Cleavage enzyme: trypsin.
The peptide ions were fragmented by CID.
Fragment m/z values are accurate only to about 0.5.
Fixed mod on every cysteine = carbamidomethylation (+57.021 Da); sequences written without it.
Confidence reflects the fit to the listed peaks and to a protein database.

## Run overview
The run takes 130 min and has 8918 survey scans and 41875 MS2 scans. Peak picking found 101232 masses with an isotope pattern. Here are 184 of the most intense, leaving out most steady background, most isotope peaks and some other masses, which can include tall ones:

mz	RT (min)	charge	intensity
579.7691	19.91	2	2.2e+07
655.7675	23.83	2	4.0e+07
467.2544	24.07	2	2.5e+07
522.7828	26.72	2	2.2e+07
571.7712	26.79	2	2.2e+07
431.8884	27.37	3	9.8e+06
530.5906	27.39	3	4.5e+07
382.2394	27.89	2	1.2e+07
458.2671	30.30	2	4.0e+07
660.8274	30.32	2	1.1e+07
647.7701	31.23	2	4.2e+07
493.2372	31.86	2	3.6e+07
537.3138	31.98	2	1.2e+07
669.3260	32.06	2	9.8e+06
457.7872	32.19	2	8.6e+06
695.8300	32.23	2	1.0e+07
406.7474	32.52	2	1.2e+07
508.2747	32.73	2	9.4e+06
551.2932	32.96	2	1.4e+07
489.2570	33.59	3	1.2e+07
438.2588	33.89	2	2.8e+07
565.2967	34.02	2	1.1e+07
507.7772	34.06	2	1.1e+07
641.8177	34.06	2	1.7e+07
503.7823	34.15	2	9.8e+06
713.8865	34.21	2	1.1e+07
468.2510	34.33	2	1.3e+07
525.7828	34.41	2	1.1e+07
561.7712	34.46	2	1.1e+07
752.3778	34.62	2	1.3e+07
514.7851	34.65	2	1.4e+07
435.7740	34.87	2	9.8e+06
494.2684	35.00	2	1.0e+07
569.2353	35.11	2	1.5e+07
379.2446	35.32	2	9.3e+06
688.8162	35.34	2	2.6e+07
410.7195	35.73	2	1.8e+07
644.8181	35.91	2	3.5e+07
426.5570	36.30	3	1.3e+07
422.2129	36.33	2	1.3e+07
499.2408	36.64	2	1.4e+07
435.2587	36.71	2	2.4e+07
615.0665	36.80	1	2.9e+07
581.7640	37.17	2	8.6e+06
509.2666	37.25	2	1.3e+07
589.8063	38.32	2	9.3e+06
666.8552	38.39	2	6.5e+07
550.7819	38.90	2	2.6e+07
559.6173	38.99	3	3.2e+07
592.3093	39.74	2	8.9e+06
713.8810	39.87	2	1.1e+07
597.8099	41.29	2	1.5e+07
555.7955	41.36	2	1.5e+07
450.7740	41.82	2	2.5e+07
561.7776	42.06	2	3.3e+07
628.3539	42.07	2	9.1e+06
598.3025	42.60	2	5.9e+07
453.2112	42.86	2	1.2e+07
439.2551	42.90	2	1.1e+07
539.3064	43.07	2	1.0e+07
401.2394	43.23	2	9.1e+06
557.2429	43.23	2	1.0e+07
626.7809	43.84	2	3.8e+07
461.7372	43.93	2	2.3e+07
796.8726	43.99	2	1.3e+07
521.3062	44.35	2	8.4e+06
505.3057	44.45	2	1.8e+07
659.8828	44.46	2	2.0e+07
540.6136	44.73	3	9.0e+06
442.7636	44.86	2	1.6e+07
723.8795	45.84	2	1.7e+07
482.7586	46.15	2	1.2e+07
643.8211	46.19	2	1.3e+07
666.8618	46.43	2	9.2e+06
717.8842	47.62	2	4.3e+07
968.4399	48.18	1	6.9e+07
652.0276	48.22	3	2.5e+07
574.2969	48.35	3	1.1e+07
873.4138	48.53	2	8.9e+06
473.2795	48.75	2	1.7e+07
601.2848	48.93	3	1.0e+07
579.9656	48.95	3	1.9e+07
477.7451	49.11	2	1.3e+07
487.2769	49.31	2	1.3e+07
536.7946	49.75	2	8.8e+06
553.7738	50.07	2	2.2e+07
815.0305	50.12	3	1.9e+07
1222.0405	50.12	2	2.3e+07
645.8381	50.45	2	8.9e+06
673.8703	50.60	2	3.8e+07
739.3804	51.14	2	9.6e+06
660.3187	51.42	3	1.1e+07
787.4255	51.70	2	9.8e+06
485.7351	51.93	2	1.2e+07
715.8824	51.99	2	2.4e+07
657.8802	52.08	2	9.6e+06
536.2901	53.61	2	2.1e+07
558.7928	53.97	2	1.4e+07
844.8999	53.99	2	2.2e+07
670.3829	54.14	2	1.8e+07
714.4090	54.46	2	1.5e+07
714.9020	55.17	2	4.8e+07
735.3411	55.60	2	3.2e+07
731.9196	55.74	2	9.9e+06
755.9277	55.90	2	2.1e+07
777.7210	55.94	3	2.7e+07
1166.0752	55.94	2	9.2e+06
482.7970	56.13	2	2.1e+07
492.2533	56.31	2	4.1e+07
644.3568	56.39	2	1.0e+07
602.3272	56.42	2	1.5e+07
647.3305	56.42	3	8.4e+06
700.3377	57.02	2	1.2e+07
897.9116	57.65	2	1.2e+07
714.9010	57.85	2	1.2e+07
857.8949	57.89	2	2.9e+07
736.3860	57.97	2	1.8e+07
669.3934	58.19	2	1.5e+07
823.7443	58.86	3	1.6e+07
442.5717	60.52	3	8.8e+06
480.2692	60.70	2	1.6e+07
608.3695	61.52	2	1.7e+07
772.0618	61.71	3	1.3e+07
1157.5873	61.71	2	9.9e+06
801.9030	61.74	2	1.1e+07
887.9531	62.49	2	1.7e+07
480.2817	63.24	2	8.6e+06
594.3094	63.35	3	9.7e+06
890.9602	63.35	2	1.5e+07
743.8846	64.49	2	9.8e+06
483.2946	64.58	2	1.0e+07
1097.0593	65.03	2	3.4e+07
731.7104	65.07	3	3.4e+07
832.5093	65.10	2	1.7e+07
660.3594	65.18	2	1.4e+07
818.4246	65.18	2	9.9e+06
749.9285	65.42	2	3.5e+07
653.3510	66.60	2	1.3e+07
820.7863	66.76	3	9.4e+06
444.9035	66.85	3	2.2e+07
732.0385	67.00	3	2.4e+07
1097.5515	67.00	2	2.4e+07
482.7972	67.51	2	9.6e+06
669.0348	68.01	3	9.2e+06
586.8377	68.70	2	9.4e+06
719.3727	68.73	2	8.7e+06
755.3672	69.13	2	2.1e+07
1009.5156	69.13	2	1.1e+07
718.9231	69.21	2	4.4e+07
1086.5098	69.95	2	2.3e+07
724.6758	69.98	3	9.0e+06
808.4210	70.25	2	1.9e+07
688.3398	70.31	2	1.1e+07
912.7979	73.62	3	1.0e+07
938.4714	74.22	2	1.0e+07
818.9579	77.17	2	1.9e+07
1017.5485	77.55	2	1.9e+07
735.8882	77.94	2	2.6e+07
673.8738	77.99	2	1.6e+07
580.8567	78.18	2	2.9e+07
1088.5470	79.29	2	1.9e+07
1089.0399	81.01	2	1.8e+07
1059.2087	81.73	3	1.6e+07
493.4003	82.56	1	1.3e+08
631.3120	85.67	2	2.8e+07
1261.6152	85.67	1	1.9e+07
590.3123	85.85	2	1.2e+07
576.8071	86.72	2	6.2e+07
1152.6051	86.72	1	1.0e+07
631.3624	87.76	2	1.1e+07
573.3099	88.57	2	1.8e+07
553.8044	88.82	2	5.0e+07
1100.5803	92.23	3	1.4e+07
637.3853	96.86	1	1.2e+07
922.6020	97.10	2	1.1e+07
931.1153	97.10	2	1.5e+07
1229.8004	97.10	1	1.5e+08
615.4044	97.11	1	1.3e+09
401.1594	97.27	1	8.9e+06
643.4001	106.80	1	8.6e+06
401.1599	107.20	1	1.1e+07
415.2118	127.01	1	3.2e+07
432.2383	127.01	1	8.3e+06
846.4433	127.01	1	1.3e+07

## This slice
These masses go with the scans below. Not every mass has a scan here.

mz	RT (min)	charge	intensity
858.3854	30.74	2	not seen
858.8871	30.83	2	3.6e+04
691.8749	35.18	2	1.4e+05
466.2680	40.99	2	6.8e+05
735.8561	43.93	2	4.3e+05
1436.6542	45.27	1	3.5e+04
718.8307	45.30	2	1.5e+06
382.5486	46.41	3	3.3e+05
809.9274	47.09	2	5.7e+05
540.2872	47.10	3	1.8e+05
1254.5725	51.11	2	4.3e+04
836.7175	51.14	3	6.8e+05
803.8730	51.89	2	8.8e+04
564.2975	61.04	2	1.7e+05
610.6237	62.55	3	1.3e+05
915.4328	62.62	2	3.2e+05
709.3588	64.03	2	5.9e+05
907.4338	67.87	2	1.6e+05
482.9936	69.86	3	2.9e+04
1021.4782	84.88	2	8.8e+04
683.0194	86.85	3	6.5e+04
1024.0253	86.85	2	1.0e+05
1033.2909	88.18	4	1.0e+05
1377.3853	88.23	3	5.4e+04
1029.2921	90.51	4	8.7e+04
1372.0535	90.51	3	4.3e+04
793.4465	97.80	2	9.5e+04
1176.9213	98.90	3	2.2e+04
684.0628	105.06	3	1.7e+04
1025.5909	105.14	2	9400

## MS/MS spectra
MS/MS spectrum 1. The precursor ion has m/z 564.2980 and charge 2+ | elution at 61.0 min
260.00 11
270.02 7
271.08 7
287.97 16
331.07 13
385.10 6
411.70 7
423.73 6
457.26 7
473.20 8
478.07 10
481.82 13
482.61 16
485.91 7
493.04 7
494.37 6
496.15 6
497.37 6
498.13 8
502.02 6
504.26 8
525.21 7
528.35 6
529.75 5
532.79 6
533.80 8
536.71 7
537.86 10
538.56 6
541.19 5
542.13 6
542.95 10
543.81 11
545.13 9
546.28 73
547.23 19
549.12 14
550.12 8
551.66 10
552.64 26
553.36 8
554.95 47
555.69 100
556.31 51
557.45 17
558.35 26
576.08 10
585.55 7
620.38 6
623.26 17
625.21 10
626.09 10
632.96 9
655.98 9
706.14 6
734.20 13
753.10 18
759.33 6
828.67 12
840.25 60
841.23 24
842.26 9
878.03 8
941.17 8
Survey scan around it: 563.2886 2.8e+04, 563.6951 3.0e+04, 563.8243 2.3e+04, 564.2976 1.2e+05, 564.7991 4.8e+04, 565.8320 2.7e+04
Assignments:
  260.00 y2 or a2
  270.02 b2-H2O
  287.97 b2
  331.07 y3
  478.07 y4
  554.95 prec-H2O++
  625.21 y5
  840.25 y7
  841.23 y7 iso1
Top hit: WTSQFFALK
Assignment confidence: 0.95

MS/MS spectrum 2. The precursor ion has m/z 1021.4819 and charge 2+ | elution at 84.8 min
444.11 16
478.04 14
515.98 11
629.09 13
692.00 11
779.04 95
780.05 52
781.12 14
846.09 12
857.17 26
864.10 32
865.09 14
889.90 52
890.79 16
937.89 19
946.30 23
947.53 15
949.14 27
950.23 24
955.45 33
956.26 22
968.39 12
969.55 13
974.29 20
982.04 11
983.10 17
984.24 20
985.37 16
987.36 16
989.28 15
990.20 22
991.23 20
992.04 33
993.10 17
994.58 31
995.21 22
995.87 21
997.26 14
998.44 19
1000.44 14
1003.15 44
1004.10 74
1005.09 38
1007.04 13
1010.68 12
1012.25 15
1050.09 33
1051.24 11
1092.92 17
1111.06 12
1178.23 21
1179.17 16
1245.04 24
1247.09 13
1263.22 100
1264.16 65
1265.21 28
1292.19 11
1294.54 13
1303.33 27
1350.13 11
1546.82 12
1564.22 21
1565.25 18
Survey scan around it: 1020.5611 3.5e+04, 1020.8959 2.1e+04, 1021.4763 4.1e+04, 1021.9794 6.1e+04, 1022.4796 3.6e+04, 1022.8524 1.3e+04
Assignments: none made
Top hit: unassigned

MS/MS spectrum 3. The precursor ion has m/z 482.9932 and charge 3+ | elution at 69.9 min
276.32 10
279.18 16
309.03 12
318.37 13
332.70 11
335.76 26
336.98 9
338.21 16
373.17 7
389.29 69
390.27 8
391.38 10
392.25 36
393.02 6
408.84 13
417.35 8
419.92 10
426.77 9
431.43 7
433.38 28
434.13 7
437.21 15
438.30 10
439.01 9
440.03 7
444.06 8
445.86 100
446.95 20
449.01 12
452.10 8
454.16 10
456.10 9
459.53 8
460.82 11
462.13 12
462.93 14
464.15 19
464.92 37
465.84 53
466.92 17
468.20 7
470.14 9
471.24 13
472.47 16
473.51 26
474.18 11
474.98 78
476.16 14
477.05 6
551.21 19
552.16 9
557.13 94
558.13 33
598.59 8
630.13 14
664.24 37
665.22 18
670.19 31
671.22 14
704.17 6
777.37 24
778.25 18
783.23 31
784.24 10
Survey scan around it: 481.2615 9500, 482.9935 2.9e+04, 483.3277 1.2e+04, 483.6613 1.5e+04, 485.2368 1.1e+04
Assignments:
  279.18 y5++
  332.70 b6++
  335.76 y6++
  389.29 b7++
  392.25 y7++
  445.86 b8++
  454.16 b4
  551.21 b5
  552.16 b5 iso1
  557.13 y5
  558.13 y5 iso1
  664.24 b6
  665.22 b6 iso1
  670.19 y6
  671.22 y6 iso1
  777.37 b7
  783.23 y7
  784.24 y7 iso1
Top hit: KVILPIILPALEK
Assignment confidence: 0.95

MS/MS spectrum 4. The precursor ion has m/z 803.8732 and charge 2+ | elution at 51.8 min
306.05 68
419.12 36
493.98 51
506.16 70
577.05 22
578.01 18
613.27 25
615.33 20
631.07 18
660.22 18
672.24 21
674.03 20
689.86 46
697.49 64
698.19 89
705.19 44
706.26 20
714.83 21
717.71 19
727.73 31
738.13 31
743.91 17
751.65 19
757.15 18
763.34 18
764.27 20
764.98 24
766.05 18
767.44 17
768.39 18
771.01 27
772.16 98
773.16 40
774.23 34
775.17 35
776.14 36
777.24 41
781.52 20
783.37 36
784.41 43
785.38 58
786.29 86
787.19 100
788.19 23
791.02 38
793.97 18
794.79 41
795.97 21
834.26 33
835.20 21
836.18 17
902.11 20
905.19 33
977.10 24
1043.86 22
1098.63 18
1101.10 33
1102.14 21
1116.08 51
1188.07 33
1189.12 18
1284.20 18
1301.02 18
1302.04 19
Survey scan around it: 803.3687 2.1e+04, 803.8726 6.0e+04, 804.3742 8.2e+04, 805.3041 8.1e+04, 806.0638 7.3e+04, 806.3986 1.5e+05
Assignments:
  306.05 y2
  419.12 y3
  506.16 y4
  577.05 y5
  631.07 b6
  689.86 y13++
  705.19 y6
  706.26 y6 iso1
  794.79 prec-H2O++
  834.26 y7
  835.20 y7 iso1
  902.11 b9
  905.19 y8
Top hit: DLSADEAAEQASIMR
Assignment confidence: 0.99

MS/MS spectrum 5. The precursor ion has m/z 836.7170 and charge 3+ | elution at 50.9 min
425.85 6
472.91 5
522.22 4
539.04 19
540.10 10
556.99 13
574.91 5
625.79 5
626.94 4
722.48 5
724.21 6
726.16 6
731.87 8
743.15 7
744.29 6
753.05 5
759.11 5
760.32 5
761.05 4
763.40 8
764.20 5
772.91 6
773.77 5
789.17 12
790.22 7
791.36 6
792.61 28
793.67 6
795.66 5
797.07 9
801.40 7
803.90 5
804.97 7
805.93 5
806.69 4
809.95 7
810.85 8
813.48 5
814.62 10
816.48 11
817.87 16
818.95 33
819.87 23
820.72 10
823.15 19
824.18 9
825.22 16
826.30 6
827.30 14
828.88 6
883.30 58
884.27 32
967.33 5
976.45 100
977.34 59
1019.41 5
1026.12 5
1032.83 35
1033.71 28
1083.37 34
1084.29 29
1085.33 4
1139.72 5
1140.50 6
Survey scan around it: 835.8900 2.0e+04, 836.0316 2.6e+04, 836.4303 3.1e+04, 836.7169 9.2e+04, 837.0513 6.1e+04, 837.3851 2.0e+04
Assignments:
  574.91 y11++
  731.87 y14++
  789.17 y15++
  816.48 a7
  827.30 b7-NH3
  883.30 y17++
  976.45 y18++
  1019.41 y10
  1032.83 y19++
  1083.37 y20++
Top hit: DNLTLWTSDNAEEGGDDIKETGK
Assignment confidence: 0.90

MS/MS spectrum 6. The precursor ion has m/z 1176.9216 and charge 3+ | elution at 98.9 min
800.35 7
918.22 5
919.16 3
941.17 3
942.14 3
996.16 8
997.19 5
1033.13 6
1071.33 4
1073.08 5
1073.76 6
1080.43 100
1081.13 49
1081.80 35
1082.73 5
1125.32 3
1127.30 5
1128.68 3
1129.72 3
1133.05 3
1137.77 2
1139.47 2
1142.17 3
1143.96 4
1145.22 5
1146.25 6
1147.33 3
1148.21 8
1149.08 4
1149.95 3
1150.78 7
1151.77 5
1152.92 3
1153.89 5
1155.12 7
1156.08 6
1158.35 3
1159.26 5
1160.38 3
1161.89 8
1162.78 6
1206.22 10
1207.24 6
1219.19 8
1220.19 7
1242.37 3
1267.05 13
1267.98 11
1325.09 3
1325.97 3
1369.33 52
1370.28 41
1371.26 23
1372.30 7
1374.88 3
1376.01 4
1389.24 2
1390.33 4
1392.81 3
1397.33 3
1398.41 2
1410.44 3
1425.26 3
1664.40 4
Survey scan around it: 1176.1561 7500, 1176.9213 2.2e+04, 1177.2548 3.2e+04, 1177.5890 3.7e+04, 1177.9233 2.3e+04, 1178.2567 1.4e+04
Assignments:
  996.16 b11
  997.19 b11 iso1
  1080.43 y21++
  1148.21 y10
  1149.08 y10 iso1
  1161.89 y22++
  1206.22 b13
  1207.24 b13 iso1
  1219.19 y11
  1220.19 y11 iso1
  1267.05 y24++
  1369.33 b14
  1370.28 b14 iso1
  1374.88 y26++
  1389.24 y13
Top hit: VAGGPLGEVTDPLYPGGSFDPLGLAEDPEAFAELK
Assignment confidence: 0.90

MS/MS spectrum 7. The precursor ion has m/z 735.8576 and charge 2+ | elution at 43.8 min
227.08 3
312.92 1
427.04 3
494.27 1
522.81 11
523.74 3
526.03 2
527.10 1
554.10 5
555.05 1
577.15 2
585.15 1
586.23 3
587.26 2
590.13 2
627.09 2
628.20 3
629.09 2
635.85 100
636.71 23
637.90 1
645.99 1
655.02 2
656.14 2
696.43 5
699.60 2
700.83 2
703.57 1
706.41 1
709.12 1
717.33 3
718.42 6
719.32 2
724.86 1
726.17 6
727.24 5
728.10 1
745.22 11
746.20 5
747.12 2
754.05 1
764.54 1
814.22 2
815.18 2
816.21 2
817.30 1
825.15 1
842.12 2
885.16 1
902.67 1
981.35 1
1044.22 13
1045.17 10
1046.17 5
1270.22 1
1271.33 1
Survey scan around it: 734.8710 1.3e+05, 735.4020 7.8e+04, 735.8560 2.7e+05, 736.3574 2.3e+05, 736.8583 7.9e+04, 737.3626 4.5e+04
Assignments:
  427.04 b4
  522.81 y10++
  577.15 y5
  635.85 y12++
  726.17 b7
  745.22 y7
  746.20 y7 iso1
  1044.22 y10
  1045.17 y10 iso1
Top hit: AEPEPMAPAPTFGR
Assignment confidence: 0.99

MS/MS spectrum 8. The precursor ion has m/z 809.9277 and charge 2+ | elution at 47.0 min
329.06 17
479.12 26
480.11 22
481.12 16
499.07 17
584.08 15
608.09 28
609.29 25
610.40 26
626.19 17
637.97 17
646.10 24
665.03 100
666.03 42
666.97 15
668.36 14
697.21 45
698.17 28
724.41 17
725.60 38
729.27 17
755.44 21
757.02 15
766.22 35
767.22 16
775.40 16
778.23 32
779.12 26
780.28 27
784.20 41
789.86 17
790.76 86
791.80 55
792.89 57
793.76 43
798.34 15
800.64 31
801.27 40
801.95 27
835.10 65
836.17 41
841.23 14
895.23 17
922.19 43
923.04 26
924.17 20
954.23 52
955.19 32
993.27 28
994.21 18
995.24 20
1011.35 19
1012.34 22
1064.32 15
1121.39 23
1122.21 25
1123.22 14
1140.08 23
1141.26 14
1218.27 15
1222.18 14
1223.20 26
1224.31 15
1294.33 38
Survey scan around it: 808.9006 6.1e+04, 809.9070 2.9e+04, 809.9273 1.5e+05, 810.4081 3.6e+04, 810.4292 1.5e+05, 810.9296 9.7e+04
Assignments:
  479.12 y4
  608.09 y5
  626.19 b7
  665.03 y6
  666.03 y6 iso1
  668.36 y14++
  697.21 b8
  766.22 b9-H2O
  767.22 b9-H2O iso1
  778.23 y7
  784.20 b9
  800.64 prec-H2O++
  835.10 y8
  836.17 y8 iso1
  841.23 b10
  922.19 y9
  923.04 y9 iso1
  954.23 b11
  955.19 b11 iso1
  993.27 y10
  994.21 y10 iso1
  1011.35 b12
  1064.32 y11
  1121.39 y12
Top hit: VALITGAASGIGECTAK
Assignment confidence: 0.99

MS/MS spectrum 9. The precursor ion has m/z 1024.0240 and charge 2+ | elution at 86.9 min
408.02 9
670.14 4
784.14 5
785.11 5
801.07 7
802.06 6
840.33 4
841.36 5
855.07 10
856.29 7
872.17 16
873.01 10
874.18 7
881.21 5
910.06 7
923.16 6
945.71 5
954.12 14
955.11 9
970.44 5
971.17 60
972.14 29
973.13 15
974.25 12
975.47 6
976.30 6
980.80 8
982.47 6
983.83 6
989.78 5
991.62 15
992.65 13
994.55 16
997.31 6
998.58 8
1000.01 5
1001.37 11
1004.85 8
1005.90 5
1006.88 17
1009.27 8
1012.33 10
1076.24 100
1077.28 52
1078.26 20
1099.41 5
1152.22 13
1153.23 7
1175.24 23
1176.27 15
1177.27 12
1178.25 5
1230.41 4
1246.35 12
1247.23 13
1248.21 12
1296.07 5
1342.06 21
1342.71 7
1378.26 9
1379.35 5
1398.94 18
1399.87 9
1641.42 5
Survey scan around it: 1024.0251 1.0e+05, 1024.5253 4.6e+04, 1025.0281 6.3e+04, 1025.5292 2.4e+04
Assignments:
  408.02 y3
  670.14 b6
  784.14 b7-NH3
  801.07 b7
  855.07 b8-NH3
  872.17 b8
  873.01 b8 iso1
  954.12 b9-NH3
  955.11 b9-NH3 iso1
  971.17 b9
  972.14 b9 iso1
  1076.24 y9
  1077.28 y9 iso1
  1175.24 y10
  1176.27 y10 iso1
  1246.35 y11
Top hit: NLEEALMAVPDLETINFK
Assignment confidence: 0.90

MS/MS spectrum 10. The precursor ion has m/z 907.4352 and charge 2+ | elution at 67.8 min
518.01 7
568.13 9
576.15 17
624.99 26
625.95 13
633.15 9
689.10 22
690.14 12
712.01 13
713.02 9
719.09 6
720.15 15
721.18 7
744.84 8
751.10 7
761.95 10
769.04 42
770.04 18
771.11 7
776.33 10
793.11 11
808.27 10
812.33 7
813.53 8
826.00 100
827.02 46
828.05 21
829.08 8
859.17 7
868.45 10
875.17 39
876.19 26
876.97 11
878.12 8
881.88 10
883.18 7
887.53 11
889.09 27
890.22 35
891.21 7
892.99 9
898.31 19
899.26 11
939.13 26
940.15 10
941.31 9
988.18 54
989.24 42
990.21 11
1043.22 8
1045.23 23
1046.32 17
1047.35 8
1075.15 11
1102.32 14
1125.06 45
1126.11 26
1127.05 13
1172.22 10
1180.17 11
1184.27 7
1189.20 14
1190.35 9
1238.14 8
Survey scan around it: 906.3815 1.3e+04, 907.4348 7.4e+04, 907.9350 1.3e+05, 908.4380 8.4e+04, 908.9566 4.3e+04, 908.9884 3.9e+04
Assignments:
  576.15 b5
  624.99 y5
  625.95 y5 iso1
  689.10 b6
  690.14 b6 iso1
  712.01 y6
  751.10 y7-H2O
  769.04 y7
  770.04 y7 iso1
  826.00 y8
  827.02 y8 iso1
  875.17 b7
  876.19 b7 iso1
  898.31 prec-H2O++
  939.13 y9
  940.15 y9 iso1
  988.18 b8
  989.24 b8 iso1
  1045.23 b9
  1046.32 b9 iso1
  1102.32 b10
  1125.06 y10
  1126.11 y10 iso1
Top hit: VIAEYIWIGGSGM(+15.99)DMR
Assignment confidence: 0.60
Also possible: VIAEYIWIGGSGMDM(+15.99)R (0.40)

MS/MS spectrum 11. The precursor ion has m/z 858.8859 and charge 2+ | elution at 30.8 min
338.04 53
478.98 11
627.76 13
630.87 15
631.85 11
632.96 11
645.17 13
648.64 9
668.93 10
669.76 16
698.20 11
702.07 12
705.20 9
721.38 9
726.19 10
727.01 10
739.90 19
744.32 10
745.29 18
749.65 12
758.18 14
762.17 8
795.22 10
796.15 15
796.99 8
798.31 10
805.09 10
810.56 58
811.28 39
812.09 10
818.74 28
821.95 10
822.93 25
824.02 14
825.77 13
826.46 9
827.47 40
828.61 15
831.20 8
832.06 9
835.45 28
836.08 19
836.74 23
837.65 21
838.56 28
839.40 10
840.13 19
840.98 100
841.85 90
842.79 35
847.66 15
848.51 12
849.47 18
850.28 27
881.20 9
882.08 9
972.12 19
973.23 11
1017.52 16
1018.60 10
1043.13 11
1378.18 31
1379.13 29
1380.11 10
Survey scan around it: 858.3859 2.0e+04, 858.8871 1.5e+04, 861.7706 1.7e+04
Assignments:
  338.04 y2
  645.17 a6
  698.20 y6
  726.19 b7-H2O
  744.32 b7
  758.18 y13++
  849.47 prec-H2O++
  881.20 b8
  972.12 y8
  973.23 y8 iso1
  1043.13 y9
  1378.18 b13
  1379.13 b13 iso1
Top hit: SIEEDVAHHTSGDYR with an M+1 precursor
Assignment confidence: 0.98

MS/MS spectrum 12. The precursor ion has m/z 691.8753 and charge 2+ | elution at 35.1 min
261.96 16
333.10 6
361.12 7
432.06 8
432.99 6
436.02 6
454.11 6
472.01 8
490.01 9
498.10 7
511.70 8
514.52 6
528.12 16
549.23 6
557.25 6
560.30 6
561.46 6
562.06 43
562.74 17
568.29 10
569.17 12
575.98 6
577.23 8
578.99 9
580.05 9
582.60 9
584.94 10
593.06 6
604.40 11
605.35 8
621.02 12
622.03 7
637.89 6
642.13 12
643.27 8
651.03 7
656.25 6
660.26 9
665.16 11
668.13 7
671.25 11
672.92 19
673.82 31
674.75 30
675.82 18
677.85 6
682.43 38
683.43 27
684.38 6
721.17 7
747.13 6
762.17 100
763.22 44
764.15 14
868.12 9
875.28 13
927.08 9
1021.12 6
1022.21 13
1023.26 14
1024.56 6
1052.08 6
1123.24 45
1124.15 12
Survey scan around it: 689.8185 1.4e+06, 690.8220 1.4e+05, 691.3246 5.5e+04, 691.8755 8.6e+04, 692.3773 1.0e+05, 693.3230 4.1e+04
Assignments:
  261.96 b3
  454.11 y5-NH3
  490.01 b5-H2O
  511.70 y10++
  528.12 y6
  569.17 b12++
  593.06 a6
  621.02 b6
  665.16 y7
  682.43 prec-H2O++
  762.17 y8
  763.22 y8 iso1
  875.28 y9
Top hit: SSSVFIPHGPGAVK
Assignment confidence: 0.80
Also possible: none of these (0.20)

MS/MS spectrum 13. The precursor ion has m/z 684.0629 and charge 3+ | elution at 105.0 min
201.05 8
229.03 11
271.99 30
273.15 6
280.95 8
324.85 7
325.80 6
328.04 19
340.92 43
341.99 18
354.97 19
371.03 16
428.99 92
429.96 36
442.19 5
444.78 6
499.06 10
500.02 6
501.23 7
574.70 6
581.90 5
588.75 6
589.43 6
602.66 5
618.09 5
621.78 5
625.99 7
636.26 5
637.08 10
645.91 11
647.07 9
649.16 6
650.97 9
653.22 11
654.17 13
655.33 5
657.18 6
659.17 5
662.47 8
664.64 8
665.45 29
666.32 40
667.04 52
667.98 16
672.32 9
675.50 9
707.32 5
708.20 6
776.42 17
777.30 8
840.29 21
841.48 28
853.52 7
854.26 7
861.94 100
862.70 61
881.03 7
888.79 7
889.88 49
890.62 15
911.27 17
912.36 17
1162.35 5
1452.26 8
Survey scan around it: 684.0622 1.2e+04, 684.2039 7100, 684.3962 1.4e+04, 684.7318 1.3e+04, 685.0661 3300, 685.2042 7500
Assignments:
  201.05 a2
  229.03 b2
  271.99 y2
  328.04 b3
  371.03 y3
  442.19 y4
  444.78 y8++
  499.06 y5
  501.23 y9++
  581.90 b11++
  637.08 b6
  672.32 y12++
  707.32 y13++
  708.20 b7
  776.42 b14++
  840.29 b16++
  861.94 y16++
  881.03 b17-H2O++
  889.88 b17++
  911.27 y17++
Top hit: DLVPIVADLLINQFGAVPR
Assignment confidence: 0.99

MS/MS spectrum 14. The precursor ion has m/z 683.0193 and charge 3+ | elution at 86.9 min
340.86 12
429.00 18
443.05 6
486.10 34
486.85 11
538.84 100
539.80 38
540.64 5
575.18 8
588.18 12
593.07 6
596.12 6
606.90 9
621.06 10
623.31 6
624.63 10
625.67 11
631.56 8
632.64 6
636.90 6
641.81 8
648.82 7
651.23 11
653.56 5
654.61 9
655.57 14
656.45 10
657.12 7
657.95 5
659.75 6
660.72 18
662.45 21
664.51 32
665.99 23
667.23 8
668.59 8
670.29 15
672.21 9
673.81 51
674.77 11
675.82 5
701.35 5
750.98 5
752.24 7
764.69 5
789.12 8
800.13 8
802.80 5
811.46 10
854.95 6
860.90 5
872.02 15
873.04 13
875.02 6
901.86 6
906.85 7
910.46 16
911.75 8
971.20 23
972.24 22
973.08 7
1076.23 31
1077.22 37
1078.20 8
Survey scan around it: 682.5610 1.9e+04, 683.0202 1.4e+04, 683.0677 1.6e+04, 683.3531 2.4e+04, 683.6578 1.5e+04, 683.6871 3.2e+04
Same neutral mass as scan 9, at another charge and at about the same time. The peaks in common include scan 9's b6, b8, b9 and y9.
Assignments:
  486.10 b9++ or b4
  538.84 y9++
  588.18 y10++
  648.82 b12++
  670.29 b6
  811.46 b15-H2O++
  872.02 b8
  910.46 y16++
  971.20 b9
  1076.23 y9
Top hit: NLEEALMAVPDLETINFK
Assignment confidence: 0.90

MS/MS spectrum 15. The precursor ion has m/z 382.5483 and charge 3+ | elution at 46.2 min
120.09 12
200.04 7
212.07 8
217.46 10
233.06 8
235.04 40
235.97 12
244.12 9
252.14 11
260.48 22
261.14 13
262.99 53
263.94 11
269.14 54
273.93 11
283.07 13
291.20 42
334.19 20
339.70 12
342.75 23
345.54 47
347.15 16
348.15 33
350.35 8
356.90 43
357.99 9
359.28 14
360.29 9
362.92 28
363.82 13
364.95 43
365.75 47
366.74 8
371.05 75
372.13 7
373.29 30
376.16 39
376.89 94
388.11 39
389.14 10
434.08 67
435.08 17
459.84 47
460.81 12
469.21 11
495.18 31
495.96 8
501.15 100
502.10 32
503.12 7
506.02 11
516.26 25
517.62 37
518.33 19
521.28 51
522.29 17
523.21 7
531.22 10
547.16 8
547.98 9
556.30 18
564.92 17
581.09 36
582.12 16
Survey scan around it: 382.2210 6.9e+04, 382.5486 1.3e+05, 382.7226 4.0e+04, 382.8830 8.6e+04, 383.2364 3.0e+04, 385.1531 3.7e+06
Assignments:
  120.09 immonium F
  200.04 a2
  283.07 b5++
  291.20 y5++
  347.15 y3
  356.90 b6++
  364.95 b3
  434.08 y4
  435.08 y4 iso1
  459.84 y8++
  516.26 y9++
  547.16 b5-H2O
  581.09 y5
  582.12 y5 iso1
Top hit: NLHSIFSSLK
Assignment confidence: 0.99

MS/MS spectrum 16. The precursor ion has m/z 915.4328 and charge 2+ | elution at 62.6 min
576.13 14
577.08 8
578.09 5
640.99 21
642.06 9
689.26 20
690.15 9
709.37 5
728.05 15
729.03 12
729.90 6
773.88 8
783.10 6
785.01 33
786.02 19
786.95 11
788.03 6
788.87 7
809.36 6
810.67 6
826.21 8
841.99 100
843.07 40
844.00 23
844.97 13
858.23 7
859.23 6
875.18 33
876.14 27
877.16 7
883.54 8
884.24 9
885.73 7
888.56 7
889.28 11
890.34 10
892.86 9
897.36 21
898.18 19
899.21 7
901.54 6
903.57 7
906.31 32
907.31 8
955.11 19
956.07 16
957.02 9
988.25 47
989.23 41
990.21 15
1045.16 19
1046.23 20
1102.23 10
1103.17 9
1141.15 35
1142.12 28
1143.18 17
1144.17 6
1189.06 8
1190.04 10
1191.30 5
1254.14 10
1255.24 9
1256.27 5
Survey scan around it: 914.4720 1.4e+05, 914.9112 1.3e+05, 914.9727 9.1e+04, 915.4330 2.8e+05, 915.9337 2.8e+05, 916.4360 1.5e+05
Assignments:
  576.13 b5
  640.99 y5
  642.06 y5 iso1
  689.26 b6
  690.15 b6 iso1
  728.05 y6
  785.01 y7
  786.02 y7 iso1
  841.99 y8
  843.07 y8 iso1
  875.18 b7
  906.31 prec-H2O++
  955.11 y9
  988.25 b8
  1045.16 b9
  1102.23 b10
  1141.15 y10
  1142.12 y10 iso1
Top hit: VIAEYIWIGGSGM(+15.99)DM(+15.99)R
Assignment confidence: 0.99

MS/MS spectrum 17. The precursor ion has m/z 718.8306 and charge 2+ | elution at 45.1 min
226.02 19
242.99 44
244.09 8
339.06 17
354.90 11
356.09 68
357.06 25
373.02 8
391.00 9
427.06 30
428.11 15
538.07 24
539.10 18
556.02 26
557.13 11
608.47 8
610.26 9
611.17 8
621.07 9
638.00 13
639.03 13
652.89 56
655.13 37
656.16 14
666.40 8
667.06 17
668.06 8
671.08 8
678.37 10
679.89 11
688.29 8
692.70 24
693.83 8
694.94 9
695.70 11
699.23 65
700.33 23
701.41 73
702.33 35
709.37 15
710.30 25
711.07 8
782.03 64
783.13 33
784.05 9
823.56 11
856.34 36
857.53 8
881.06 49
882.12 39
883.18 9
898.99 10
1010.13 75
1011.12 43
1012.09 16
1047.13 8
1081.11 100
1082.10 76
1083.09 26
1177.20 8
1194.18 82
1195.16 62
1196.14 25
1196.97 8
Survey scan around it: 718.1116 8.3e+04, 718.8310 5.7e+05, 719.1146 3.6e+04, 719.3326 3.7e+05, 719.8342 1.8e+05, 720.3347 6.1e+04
Assignments:
  226.02 b2-NH3
  242.99 b2
  339.06 b3-NH3
  356.09 b3
  373.02 y3-H2O
  391.00 y3
  427.06 b4
  538.07 y4 or b5-H2O
  556.02 b5
  557.13 b5 iso1
  638.00 b6-NH3
  655.13 b6
  656.16 b6 iso1
  667.06 y5
  668.06 y5 iso1
  782.03 y6
  783.13 y6 iso1
  881.06 y7
  898.99 b8
  1010.13 y8
  1011.12 y8 iso1
  1081.11 y9
  1082.10 y9 iso1
  1177.20 y10-NH3
  1194.18 y10
  1195.16 y10 iso1
Top hit: NQLAEVDEFEDK
Assignment confidence: 0.99

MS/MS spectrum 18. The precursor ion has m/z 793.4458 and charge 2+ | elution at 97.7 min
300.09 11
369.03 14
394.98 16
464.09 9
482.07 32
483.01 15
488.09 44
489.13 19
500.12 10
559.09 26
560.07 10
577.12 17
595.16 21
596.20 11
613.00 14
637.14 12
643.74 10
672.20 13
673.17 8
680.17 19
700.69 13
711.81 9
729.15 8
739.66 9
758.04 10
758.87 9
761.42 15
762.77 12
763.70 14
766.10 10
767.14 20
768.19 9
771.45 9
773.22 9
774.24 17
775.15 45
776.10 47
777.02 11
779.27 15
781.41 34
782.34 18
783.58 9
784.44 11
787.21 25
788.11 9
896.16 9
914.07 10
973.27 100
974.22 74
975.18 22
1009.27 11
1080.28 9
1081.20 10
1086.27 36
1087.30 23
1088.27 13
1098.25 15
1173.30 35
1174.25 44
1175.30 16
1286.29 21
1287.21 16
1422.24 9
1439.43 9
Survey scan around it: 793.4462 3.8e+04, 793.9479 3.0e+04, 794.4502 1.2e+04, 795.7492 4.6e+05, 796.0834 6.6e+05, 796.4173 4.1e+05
Assignments:
  300.09 b3
  394.98 b4-H2O
  482.07 b5-H2O
  488.09 y4
  489.13 y4 iso1
  500.12 b5
  559.09 y5
  560.07 y5 iso1
  595.16 b6-H2O
  596.20 b6-H2O iso1
  613.00 b6
  643.74 y11++
  672.20 y6
  784.44 prec-H2O++
  787.21 y7
  788.11 y7 iso1
  896.16 b8-H2O
  914.07 b8
  973.27 y8
  974.22 y8 iso1
  1009.27 b9-H2O
  1080.28 b10-H2O
  1086.27 y9
  1087.30 y9 iso1
  1098.25 b10
  1173.30 y10
  1286.29 y11
  1287.21 y11 iso1
  1439.43 b13
Top hit: EGILSIWDIADIIK
Assignment confidence: 0.99

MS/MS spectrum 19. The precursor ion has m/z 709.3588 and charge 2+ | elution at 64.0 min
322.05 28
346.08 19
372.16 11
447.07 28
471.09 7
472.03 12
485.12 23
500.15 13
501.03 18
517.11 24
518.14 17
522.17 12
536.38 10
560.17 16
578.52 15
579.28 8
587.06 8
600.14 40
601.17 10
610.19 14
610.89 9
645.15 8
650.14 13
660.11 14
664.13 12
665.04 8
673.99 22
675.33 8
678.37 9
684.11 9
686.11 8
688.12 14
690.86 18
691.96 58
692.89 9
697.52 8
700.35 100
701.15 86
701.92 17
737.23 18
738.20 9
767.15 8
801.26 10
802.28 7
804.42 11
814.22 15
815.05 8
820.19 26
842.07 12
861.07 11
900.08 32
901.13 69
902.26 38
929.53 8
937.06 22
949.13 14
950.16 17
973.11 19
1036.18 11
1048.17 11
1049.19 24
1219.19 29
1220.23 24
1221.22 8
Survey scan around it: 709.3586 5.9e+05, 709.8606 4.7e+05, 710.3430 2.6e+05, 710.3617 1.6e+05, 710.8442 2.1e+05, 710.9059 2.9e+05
Assignments:
  322.05 y2
  485.12 y3
  500.15 b5-NH3
  517.11 b5
  587.06 b6-NH3
  600.14 y4
  601.17 y4 iso1
  610.19 y10++
  688.12 b7-NH3
  700.35 prec-H2O++
  801.26 b8-NH3
  814.22 y6
  815.05 y6 iso1
  901.13 y7
  902.26 y7 iso1
Top hit: VVGNFSTLDYFR
Assignment confidence: 0.95

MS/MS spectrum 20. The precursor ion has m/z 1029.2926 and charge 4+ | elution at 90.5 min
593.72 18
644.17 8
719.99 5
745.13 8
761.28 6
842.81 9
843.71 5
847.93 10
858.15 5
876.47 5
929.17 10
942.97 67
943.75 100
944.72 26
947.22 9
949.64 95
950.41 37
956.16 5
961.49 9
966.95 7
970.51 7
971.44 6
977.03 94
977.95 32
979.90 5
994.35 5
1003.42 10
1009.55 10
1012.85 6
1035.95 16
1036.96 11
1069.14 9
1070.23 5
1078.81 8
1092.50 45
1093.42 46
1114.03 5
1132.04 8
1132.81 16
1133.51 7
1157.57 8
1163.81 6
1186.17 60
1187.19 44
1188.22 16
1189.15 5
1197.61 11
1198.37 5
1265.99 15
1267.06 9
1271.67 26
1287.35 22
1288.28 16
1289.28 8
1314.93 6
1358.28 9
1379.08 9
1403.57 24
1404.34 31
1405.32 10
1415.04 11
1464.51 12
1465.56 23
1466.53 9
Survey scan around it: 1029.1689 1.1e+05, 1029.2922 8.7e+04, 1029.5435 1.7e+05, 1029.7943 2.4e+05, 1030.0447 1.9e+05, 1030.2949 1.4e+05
Assignments:
  593.72 y11++
  644.17 y12++
  719.99 y6
  929.17 y8-H2O or b19++
  947.22 y8
  1035.95 b21++
  1069.14 b10
  1070.23 b10 iso1
  1078.81 y20++
  1092.50 b22++
  1132.04 b23-H2O++
  1186.17 y22++ or y11
  1197.61 b24++
  1271.67 y37+++ or b25++
  1287.35 y12
  1288.28 y12 iso1
  1358.28 y13
  1379.08 b27++
  1403.57 b14-H2O
  1464.51 b29++
Top hit: MGIPVEEVDVPVVGGHAGITILPLFSQATPAANLSEEDLK
Assignment confidence: 0.90

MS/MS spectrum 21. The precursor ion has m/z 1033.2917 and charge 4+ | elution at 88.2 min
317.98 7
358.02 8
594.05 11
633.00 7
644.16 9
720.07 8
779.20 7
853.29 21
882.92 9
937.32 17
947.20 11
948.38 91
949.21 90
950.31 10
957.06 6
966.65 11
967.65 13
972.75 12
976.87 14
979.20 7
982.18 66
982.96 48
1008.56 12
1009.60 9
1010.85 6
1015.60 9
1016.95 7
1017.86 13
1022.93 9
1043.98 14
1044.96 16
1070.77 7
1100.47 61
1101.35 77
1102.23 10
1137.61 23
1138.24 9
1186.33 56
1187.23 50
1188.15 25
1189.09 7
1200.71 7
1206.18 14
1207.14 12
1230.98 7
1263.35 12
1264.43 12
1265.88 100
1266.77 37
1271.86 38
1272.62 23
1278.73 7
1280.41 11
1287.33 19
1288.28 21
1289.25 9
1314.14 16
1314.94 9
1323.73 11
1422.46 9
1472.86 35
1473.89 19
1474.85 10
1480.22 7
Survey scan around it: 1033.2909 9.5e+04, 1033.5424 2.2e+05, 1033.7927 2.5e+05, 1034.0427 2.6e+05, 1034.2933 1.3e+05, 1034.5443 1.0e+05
Relative to scan 20, this peptide measures about 16.00 Da heavier. Recurring here: that scan's y11++. Shifted by that mass, divided by the ion's charge: that scan's b21++ to 1043.98, b22++ to 1100.47, b29++ to 1472.86.
Assignments:
  317.98 b3
  594.05 y11++
  937.32 b19++
  1043.98 b21++
  1100.47 b22++
  1186.33 y22++
  1271.86 y37+++
  1422.46 b28++
  1472.86 b29++
Top hit: M(+15.99)GIPVEEVDVPVVGGHAGITILPLFSQATPAANLSEEDLK
Assignment confidence: 0.90

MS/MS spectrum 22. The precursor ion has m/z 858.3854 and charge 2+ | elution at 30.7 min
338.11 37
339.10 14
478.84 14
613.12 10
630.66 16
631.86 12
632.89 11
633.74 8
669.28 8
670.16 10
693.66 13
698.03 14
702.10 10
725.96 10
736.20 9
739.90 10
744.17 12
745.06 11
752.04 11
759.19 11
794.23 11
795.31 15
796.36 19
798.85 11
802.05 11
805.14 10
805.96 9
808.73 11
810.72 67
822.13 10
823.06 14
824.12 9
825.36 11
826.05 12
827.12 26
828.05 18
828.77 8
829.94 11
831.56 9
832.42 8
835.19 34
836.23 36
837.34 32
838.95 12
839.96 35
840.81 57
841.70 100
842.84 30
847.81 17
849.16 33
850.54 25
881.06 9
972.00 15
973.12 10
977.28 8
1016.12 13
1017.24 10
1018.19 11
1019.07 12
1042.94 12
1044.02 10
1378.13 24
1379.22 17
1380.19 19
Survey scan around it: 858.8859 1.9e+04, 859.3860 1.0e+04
Assignments:
  338.11 y2
  693.66 y12++
  698.03 y6
  725.96 b7-H2O
  744.17 b7
  835.19 y7
  849.16 prec-H2O++
  881.06 b8
  972.00 y8
  973.12 y8 iso1
  1018.19 b9
Top hit: SIEEDVAHHTSGDYR
Assignment confidence: 0.85
Also possible: none of these (0.15)

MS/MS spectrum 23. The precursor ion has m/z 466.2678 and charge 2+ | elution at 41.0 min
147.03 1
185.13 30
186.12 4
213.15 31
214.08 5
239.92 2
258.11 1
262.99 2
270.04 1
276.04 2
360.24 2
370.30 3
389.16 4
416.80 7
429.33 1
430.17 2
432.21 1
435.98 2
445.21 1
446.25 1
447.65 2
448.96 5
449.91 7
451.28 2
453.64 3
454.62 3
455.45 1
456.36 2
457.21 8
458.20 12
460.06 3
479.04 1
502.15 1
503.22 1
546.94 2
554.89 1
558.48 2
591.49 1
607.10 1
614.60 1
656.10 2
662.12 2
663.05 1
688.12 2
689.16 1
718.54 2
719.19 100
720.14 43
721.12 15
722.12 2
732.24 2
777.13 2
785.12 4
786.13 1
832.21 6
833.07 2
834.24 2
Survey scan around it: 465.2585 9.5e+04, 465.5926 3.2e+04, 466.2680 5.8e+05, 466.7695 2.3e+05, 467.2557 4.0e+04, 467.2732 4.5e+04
Assignments:
  185.13 a2
  213.15 b2
  360.24 y6++
  389.16 y3
  416.80 y7++
  457.21 prec-H2O++
  458.20 prec-NH3++
  656.10 b6
  719.19 y6
  720.14 y6 iso1
  785.12 b7
  786.13 b7 iso1
  832.21 y7
  833.07 y7 iso1
Top hit: VLGCLLEK
Assignment confidence: 0.99

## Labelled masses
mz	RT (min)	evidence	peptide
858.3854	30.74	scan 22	SIEEDVAHHTSGDYR
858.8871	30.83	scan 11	SIEEDVAHHTSGDYR with an M+1 precursor
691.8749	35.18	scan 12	SSSVFIPHGPGAVK (uncertain)
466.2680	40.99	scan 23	VLGCLLEK
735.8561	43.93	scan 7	AEPEPMAPAPTFGR
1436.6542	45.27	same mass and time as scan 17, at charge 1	NQLAEVDEFEDK
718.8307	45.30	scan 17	NQLAEVDEFEDK
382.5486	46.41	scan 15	NLHSIFSSLK
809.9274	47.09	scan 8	VALITGAASGIGECTAK
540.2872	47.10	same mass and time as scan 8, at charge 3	VALITGAASGIGECTAK
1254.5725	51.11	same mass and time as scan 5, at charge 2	DNLTLWTSDNAEEGGDDIKETGK
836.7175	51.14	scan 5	DNLTLWTSDNAEEGGDDIKETGK
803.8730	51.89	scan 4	DLSADEAAEQASIMR
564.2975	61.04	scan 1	WTSQFFALK
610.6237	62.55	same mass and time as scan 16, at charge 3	VIAEYIWIGGSGM(+15.99)DM(+15.99)R
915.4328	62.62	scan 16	VIAEYIWIGGSGM(+15.99)DM(+15.99)R
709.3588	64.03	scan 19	VVGNFSTLDYFR
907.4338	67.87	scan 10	VIAEYIWIGGSGM(+15.99)DMR (site uncertain)
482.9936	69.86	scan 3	KVILPIILPALEK
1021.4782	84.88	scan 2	unlabelled
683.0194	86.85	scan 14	NLEEALMAVPDLETINFK
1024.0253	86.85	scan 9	NLEEALMAVPDLETINFK
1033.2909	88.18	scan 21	M(+15.99)GIPVEEVDVPVVGGHAGITILPLFSQATPAANLSEEDLK
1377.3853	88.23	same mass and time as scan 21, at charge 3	M(+15.99)GIPVEEVDVPVVGGHAGITILPLFSQATPAANLSEEDLK
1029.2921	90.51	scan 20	MGIPVEEVDVPVVGGHAGITILPLFSQATPAANLSEEDLK
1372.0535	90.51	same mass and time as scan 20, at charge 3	MGIPVEEVDVPVVGGHAGITILPLFSQATPAANLSEEDLK
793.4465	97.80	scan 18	EGILSIWDIADIIK
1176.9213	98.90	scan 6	VAGGPLGEVTDPLYPGGSFDPLGLAEDPEAFAELK
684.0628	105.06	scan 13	DLVPIVADLLINQFGAVPR
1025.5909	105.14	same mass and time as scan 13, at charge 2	DLVPIVADLLINQFGAVPR